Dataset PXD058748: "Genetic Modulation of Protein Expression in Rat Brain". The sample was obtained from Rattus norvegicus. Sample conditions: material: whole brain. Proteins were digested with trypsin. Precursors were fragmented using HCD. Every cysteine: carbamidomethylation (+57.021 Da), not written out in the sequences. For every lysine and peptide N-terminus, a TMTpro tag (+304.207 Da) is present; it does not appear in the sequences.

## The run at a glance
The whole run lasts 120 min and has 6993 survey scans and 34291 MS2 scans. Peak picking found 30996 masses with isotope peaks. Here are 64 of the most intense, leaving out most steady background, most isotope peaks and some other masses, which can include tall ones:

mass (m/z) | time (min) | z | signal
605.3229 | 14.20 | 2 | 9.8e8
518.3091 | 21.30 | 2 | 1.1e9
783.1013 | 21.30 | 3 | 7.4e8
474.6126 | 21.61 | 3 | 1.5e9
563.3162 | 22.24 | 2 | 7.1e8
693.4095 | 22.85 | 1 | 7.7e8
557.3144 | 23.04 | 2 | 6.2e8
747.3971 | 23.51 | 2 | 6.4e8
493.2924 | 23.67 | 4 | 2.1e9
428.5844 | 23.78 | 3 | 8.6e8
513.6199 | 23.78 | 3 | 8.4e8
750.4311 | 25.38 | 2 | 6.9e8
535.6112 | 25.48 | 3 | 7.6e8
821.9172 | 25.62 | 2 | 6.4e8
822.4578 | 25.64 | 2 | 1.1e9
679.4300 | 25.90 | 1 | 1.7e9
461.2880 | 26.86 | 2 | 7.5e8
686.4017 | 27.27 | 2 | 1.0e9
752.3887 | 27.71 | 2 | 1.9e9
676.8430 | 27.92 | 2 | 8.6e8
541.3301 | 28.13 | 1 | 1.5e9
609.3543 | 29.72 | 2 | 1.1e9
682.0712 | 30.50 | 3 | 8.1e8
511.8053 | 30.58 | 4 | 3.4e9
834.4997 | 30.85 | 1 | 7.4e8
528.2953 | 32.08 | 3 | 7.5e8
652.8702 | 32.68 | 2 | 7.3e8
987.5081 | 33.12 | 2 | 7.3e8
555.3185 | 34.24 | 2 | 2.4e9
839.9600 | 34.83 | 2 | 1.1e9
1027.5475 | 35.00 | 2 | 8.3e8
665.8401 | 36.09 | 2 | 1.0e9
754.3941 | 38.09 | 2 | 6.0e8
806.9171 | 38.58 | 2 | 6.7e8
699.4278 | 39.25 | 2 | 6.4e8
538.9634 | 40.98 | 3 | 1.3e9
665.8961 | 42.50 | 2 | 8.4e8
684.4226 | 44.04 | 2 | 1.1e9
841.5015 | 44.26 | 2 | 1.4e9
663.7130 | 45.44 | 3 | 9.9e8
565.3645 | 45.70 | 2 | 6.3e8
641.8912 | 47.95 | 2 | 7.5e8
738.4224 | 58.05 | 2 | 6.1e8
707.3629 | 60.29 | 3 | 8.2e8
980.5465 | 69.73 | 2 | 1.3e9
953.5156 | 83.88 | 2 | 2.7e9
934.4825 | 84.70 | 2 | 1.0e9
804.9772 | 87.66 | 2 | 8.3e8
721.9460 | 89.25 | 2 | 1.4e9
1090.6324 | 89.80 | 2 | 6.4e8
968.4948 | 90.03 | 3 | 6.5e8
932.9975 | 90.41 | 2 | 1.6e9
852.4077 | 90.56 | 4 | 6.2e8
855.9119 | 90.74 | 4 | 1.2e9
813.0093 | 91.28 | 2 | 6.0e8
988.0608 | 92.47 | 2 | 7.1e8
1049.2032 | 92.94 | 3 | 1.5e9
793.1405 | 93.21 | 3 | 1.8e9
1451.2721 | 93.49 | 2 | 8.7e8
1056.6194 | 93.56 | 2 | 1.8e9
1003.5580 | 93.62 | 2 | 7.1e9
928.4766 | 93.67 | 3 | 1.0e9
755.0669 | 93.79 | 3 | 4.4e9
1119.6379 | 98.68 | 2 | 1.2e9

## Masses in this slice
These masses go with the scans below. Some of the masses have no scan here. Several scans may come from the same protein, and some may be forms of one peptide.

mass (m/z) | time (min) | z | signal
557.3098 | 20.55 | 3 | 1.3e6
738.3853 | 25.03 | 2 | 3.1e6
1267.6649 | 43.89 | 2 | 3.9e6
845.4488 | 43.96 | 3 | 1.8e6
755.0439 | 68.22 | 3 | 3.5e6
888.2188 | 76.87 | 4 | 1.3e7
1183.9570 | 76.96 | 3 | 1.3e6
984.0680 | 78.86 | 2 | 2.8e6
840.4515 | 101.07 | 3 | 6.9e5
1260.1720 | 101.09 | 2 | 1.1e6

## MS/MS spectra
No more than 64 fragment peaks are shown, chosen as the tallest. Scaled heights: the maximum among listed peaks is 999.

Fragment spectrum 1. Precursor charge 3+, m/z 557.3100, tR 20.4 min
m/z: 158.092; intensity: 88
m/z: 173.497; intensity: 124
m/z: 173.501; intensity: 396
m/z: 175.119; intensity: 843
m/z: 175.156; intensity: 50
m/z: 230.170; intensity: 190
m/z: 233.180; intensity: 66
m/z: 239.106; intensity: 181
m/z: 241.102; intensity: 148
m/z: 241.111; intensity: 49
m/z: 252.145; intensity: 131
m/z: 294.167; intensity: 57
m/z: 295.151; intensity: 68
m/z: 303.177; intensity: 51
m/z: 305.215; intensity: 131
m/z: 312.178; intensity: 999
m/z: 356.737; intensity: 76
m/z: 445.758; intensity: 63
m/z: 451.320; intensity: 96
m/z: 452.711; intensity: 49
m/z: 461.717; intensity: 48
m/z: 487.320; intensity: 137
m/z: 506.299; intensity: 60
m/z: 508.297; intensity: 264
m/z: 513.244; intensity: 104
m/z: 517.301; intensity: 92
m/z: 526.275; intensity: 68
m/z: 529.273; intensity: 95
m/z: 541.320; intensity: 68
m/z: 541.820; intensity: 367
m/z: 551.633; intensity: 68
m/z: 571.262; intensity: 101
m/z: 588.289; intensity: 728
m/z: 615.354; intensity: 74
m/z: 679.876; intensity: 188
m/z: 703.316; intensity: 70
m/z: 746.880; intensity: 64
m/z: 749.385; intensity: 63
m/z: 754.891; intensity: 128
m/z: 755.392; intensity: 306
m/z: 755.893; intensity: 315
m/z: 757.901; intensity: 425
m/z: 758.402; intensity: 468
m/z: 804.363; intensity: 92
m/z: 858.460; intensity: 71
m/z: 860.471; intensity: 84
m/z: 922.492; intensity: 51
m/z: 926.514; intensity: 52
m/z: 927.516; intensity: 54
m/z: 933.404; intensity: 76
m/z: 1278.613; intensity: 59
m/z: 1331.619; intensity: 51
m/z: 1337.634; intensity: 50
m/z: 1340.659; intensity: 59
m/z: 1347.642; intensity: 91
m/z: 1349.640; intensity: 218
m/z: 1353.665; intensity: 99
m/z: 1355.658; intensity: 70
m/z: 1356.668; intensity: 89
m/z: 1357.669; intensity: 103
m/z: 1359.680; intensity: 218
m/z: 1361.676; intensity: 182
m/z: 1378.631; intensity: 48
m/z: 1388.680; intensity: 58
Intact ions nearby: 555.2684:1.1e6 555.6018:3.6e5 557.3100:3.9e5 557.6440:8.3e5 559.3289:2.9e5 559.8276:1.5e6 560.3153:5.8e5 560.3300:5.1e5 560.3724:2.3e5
Candidate: KETDFEHR
P(correct): 0.99
Close rivals: none found
Protein: ATP-dependent 6-phosphofructokinase, liver type (Pfkl, P30835)
Fragment matches: 158.092 y1-NH3; 175.119 y1; 294.167 y2-H2O; 295.151 y2-NH3; 305.215 whole tag; 312.178 y2; 541.820 b4²⁺; 551.633 precursor-NH3³⁺; 571.262 y4-NH3; 588.289 y4; 615.354 b5²⁺; 679.876 b6²⁺; 703.316 y5; 804.363 y6; 933.404 y7

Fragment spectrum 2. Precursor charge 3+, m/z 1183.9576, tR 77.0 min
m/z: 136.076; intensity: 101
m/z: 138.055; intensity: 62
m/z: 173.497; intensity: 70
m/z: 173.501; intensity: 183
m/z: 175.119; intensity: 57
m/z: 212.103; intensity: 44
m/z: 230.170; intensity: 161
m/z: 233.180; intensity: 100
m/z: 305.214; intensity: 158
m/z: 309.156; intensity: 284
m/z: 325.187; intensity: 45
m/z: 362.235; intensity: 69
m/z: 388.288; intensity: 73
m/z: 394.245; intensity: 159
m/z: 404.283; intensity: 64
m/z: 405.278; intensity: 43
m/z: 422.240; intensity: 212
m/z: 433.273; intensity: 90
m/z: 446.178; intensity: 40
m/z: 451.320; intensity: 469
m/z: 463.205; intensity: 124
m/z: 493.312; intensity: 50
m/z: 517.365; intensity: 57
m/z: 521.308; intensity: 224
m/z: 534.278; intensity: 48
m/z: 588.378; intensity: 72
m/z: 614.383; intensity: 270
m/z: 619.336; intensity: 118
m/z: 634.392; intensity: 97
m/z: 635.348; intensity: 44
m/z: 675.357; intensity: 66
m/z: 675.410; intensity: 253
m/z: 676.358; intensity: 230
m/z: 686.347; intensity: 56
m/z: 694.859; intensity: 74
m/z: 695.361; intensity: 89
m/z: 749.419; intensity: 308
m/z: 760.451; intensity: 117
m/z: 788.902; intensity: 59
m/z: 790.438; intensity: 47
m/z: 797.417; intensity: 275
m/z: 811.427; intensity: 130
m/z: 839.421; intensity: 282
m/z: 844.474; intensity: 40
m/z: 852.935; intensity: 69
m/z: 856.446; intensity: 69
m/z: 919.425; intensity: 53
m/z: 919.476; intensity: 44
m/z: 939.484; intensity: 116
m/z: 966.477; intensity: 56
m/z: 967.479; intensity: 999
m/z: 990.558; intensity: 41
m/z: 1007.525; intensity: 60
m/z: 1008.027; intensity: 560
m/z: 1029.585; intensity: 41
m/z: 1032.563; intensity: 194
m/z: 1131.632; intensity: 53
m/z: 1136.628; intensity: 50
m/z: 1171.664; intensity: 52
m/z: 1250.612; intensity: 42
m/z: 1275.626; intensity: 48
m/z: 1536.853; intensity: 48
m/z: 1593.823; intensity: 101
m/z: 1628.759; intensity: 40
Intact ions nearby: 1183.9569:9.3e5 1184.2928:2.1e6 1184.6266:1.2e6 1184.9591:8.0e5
Candidate: GAGEGYQPPNIVLDIQPGGNHVIEDSHK
P(correct): 0.99
Close rivals: none found
Protein: Prolyl endopeptidase-like (Prepl, Q5HZA6)
Fragment matches: 136.076 Y immonium; 212.103 internal PN; 305.214 whole tag; 309.156 internal PPN; 325.187 internal PNI; 362.235 b1; 405.278 a2; 422.240 internal PPNI; 433.273 b2; 451.320 y1; 463.205 internal PGGNH; 521.308 internal PPNIV; 588.378 y2; 619.336 b4; 634.392 internal PPNIVL; 675.410 y3; 676.358 b5; 788.902 y12-NH3²⁺; 790.438 y4; 797.417 y12²⁺; 811.427 a6; 839.421 b6; 852.935 y13-NH3²⁺; 919.476 y5; 939.484 a7; 967.479 b7; 1032.563 y6; 1131.632 y7; 1275.626 b10; 1593.823 y12

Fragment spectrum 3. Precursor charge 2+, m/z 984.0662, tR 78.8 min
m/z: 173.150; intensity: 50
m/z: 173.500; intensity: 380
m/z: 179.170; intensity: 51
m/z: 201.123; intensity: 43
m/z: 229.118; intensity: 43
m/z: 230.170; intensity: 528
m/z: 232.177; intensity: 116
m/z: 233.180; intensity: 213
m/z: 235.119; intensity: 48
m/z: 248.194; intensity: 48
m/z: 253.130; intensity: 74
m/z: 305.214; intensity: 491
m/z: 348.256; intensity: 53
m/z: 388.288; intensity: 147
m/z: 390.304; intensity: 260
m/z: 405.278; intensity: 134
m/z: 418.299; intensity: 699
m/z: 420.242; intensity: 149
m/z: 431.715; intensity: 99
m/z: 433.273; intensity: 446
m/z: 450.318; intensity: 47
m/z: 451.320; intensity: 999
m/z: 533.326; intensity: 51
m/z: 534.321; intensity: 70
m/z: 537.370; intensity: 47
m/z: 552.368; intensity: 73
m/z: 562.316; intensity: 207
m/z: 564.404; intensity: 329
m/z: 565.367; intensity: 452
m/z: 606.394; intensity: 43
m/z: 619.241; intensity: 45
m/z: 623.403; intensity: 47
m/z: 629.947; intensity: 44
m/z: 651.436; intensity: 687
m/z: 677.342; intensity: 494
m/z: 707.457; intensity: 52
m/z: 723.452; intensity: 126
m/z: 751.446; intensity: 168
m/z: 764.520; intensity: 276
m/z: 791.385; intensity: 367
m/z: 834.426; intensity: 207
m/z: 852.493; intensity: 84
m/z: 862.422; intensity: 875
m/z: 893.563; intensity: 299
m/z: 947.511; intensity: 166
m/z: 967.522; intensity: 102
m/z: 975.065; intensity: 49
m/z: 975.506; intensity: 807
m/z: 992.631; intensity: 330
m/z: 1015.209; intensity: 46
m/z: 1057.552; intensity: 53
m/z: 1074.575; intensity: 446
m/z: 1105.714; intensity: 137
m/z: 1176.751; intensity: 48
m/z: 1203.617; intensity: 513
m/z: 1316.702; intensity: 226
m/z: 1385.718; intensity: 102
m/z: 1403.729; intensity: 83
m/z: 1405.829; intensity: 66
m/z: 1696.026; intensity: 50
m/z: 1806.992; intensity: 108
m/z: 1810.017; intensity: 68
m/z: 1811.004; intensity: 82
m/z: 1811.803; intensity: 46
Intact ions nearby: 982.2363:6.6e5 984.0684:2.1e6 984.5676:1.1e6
Candidate: QEDNAIVEISLK
P(correct): 0.99
Close rivals: none found
Protein: Tetratricopeptide repeat protein 19, mitochondrial (Ttc19, D4A6D7)
Fragment matches: 201.123 internal IS; 229.118 internal VE; 305.214 whole tag; 405.278 a1; 433.273 b1; 451.320 y1; 534.321 a2; 562.316 b2; 564.404 y2; 651.436 y3; 677.342 b3; 764.520 y4; 791.385 b4; 834.426 a5; 862.422 b5; 893.563 y5; 947.511 a6; 975.065 precursor-H2O²⁺; 975.506 b6; 992.631 y6; 1057.552 b7-NH3; 1074.575 b7; 1105.714 y7; 1176.751 y8; 1203.617 b8; 1316.702 b9; 1385.718 b10-H2O; 1403.729 b10; 1405.829 y10

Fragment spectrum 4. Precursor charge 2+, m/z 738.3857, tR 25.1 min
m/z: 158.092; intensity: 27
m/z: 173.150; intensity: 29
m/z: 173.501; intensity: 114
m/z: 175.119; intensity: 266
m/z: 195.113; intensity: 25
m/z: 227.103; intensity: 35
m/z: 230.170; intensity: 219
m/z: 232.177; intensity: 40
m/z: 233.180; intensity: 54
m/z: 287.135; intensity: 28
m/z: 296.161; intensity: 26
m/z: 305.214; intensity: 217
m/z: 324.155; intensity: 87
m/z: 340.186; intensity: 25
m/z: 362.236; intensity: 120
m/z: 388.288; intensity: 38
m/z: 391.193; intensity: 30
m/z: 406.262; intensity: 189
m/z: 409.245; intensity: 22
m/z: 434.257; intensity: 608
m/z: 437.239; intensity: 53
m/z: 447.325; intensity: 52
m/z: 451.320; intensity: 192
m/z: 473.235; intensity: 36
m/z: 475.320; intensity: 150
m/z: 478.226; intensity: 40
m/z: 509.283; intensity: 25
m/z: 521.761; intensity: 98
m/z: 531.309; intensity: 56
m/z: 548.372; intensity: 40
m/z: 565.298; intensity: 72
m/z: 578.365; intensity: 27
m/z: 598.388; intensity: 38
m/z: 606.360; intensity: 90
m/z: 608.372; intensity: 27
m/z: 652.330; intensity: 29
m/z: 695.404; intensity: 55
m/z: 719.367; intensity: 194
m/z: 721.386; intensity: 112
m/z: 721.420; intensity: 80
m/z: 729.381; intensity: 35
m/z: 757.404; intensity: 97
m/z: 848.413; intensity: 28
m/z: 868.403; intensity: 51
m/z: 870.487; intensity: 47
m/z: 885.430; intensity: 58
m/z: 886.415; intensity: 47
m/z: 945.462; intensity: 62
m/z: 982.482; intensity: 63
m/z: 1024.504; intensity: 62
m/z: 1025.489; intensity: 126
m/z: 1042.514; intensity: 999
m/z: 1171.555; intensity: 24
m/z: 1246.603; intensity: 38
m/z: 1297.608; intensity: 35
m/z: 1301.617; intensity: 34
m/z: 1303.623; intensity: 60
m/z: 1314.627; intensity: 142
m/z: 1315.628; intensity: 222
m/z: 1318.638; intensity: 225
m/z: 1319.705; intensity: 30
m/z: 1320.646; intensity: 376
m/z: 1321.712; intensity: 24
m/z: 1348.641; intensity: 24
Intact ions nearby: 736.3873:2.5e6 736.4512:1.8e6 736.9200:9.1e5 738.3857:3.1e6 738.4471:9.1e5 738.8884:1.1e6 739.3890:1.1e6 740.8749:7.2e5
Candidate: EPPELQSSER
P(correct): 0.99
Close rivals: none found
Protein: RCG36756 (rCG_36756, A6JRY4)
Fragment matches: 158.092 y1-NH3; 175.119 y1; 195.113 internal PP; 227.103 internal PE; 287.135 y2-NH3; 305.214 whole tag; 324.155 internal PPE; 340.186 internal PEL; 391.193 y3; 406.262 a1; 434.257 b1; 437.239 internal PPEL; 473.235 y8²⁺; 478.226 y4; 521.761 y9²⁺; 531.309 b2; 565.298 internal PPELQ; 652.330 internal PPELQS; 719.367 y6; 729.381 precursor-H2O²⁺; 757.404 b4; 848.413 y7; 870.487 b5; 945.462 y8; 1024.504 y9-H2O; 1025.489 y9-NH3; 1042.514 y9

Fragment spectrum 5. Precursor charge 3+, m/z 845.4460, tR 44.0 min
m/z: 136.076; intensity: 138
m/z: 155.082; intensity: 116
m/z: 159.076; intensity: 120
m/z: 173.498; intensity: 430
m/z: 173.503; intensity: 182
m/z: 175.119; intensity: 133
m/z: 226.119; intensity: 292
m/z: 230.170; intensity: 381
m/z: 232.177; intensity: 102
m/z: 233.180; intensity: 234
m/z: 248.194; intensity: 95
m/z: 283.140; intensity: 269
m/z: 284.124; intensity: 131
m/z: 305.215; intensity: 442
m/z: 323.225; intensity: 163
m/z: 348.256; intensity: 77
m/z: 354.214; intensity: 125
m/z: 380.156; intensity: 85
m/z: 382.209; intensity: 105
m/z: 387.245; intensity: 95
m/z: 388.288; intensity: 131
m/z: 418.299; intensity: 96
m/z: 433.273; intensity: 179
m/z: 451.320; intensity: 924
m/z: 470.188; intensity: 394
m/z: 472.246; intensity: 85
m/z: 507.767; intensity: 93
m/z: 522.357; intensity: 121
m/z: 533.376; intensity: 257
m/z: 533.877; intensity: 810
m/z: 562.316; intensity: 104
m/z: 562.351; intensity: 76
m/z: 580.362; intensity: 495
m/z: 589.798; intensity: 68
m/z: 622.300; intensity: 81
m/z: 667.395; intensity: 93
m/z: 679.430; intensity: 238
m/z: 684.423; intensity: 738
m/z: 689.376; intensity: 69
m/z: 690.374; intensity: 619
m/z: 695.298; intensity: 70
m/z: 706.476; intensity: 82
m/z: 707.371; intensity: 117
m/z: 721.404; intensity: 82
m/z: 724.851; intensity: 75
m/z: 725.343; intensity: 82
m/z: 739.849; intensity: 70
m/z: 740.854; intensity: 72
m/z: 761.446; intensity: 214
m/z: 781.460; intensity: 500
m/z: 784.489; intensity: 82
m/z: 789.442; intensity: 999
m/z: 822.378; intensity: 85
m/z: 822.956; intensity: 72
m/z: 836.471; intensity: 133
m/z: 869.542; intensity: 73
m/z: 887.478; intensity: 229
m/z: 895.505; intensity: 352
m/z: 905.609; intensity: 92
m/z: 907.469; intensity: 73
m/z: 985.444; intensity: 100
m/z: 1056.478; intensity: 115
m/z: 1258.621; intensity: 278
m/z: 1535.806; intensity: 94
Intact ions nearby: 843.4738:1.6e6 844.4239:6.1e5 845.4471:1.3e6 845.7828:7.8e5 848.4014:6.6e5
Candidate: QEQVPGEADPQGVSEVEK
P(correct): 0.99
Close rivals: none found
Protein: Opioid growth factor receptor (Ogfr, Q9QXY4)
Fragment matches: 283.140 internal PQG; 284.124 internal PGE; 305.215 whole tag; 382.209 internal QVPG; 433.273 b1; 451.320 y1; 470.188 internal PGEAD; 562.316 b2; 562.351 y2-H2O; 580.362 y2; 679.430 y3; 690.374 b3; 761.446 a4; 789.442 b4; 895.505 y5; 1258.621 b9

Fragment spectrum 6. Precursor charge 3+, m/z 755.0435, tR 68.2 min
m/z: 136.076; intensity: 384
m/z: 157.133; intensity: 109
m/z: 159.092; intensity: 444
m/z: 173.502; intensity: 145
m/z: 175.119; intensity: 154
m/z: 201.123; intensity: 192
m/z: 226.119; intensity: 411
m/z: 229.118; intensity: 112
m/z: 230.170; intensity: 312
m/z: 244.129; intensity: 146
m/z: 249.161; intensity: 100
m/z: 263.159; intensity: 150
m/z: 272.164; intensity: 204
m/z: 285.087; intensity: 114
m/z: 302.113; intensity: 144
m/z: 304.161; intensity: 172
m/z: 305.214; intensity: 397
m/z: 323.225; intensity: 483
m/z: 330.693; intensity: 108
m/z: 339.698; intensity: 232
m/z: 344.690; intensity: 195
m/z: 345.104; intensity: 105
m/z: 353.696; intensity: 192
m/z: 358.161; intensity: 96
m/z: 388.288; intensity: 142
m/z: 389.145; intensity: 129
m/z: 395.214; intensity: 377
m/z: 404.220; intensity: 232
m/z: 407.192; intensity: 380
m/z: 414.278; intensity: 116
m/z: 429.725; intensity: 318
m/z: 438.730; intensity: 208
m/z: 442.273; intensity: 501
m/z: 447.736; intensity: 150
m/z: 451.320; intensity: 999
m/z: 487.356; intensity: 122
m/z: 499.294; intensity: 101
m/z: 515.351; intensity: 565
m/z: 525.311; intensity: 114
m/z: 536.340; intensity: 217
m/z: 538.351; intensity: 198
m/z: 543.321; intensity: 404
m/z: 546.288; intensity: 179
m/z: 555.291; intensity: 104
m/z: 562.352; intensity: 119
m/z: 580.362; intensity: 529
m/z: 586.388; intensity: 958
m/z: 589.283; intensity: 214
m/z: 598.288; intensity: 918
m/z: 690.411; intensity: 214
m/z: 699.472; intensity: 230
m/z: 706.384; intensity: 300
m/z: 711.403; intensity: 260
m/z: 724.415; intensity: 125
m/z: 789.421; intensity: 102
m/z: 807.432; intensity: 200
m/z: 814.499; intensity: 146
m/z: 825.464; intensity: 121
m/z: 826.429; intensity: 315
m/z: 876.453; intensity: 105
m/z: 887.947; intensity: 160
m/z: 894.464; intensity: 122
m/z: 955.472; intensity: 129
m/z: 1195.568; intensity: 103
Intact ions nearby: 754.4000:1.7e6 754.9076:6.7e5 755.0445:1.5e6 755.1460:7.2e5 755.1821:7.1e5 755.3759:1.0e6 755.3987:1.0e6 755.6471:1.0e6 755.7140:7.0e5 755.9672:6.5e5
Candidate: HTYTSWDLEDMEK
P(correct): 0.99
Close rivals: none found
Protein: Rho GTPase activating protein 32 (Arhgap32, A0ABK0LN08)
Fragment matches: 136.076 Y immonium; 159.092 W immonium; 201.123 internal DL-CO; 229.118 internal DL; 263.159 b2-H2O²⁺; 272.164 b2²⁺; 302.113 internal WD; 305.214 whole tag; 344.690 b3-H2O²⁺; 353.696 b3²⁺; 358.161 internal DLE; 389.145 internal SWD; 395.214 b4-H2O²⁺; 404.220 b4²⁺; 414.278 a1; 438.730 b5-H2O²⁺; 442.273 b1; 447.736 b5²⁺; 451.320 y1; 525.311 b2-H2O; 543.321 b2; 562.352 y2-H2O; 580.362 y2; 589.283 b7-H2O²⁺; 598.288 b7²⁺; 706.384 b3; 711.403 y3; 789.421 b4-H2O; 807.432 b4; 826.429 y4; 876.453 b5-H2O; 894.464 b5; 955.472 y5; 1195.568 b7

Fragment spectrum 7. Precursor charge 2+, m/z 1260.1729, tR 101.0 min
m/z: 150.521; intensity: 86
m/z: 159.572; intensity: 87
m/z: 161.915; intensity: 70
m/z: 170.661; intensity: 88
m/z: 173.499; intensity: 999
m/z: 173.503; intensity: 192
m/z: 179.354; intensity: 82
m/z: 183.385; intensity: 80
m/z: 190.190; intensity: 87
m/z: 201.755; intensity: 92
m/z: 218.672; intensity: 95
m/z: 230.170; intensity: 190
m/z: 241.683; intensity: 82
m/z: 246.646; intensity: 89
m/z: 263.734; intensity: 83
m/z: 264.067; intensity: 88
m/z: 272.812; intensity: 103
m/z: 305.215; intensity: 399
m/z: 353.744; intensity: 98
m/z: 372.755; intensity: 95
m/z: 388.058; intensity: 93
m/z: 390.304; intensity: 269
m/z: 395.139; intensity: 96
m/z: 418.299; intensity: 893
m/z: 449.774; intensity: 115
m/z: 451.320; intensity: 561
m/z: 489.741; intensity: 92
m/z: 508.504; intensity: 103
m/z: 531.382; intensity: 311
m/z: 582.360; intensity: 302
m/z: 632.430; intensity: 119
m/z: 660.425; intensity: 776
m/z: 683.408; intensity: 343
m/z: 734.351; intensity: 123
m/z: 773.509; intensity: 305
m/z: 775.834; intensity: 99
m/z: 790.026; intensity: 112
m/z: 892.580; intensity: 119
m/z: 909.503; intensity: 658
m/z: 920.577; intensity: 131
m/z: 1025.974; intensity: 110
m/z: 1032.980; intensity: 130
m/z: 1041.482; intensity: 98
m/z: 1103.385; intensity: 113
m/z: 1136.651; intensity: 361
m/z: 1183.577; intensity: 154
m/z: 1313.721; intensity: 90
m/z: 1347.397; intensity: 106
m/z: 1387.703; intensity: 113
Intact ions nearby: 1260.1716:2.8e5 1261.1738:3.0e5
Candidate: LLELFTDLSCNPETMK
P(correct): 0.99
Close rivals: none found
Protein: BRO1 domain-containing protein BROX (Brox, Q4V8K5)
Fragment matches: 305.215 whole tag; 390.304 a1; 418.299 b1; 451.320 y1; 531.382 b2; 582.360 y2; 632.430 a3; 660.425 b3; 683.408 y3; 773.509 b4; 892.580 a5; 909.503 y5; 920.577 b5; 1136.651 b7; 1183.577 y7

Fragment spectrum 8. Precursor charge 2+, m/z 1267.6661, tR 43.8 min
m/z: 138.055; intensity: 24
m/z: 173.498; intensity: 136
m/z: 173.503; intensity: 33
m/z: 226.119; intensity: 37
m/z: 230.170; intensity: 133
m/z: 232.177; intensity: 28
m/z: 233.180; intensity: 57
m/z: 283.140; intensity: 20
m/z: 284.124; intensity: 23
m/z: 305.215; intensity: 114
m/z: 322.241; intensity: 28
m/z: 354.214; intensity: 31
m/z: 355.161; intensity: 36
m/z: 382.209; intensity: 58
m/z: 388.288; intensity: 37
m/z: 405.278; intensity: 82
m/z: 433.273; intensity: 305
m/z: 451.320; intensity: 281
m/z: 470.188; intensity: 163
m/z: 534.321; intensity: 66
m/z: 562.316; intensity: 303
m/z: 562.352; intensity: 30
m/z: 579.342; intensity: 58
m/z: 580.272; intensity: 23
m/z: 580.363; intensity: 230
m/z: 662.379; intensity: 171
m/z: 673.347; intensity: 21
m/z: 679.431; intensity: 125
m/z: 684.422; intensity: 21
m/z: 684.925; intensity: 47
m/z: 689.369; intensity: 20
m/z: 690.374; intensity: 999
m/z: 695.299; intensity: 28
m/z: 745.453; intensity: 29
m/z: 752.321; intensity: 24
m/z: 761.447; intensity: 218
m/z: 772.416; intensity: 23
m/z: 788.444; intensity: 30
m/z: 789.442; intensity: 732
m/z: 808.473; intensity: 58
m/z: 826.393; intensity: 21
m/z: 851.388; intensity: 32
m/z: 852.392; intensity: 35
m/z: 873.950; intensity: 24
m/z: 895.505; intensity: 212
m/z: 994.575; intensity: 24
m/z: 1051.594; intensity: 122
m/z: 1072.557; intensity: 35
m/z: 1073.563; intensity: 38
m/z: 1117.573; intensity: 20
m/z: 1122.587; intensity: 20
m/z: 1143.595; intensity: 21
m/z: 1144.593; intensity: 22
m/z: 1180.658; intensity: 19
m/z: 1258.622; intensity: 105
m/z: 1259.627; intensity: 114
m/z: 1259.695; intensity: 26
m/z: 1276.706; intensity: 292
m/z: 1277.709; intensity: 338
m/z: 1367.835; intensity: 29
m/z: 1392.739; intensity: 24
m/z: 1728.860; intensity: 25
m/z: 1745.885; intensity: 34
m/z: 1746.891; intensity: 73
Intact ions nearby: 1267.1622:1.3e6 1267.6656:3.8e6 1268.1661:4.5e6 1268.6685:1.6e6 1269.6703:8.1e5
The same neutral mass as scan 5, at another charge and at about the same time. Recurring here: that scan's b2, b3, b4, b9, y1, y2, y3 and y5.
Candidate: QEQVPGEADPQGVSEVEK
P(correct): 0.99
Close rivals: none found
Protein: Opioid growth factor receptor (Ogfr, Q9QXY4)
Fragment matches: 226.119 internal PQ; 283.140 internal PQG; 284.124 internal PGE; 305.215 whole tag; 355.161 internal PGEA; 382.209 internal QVPG; 405.278 a1; 433.273 b1; 451.320 y1; 470.188 internal PGEAD; 534.321 a2; 562.316 b2; 562.352 y2-H2O; 580.363 y2; 662.379 a3; 673.347 b3-NH3; 679.431 y3; 690.374 b3; 761.447 a4; 772.416 b4-NH3; 789.442 b4; 808.473 y4; 895.505 y5; 994.575 y6; 1051.594 y7; 1072.557 b7; 1073.563 b7 isotope; 1143.595 b8; 1144.593 b8 isotope; 1258.622 b9; 1259.627 b9 isotope; 1276.706 y9; 1277.709 y9 isotope; 1728.860 y14-NH3; 1745.885 y14

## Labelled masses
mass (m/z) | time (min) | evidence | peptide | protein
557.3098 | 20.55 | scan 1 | KETDFEHR | Pfkl
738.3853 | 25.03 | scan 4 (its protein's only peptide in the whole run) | EPPELQSSER | RCG36756 (A6JRY4) (rests on one peptide)
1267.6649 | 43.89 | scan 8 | QEQVPGEADPQGVSEVEK | Ogfr
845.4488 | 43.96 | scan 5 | QEQVPGEADPQGVSEVEK | Ogfr
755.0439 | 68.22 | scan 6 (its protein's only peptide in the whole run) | HTYTSWDLEDMEK | Arhgap32 (rests on one peptide)
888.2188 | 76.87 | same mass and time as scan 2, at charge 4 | GAGEGYQPPNIVLDIQPGGNHVIEDSHK | Prepl
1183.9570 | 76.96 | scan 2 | GAGEGYQPPNIVLDIQPGGNHVIEDSHK | Prepl
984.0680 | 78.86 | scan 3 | QEDNAIVEISLK | Ttc19
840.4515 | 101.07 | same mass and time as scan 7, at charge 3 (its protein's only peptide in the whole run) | LLELFTDLSCNPETMK | Brox (rests on one peptide)
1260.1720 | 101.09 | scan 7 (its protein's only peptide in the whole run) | LLELFTDLSCNPETMK | Brox (rests on one peptide)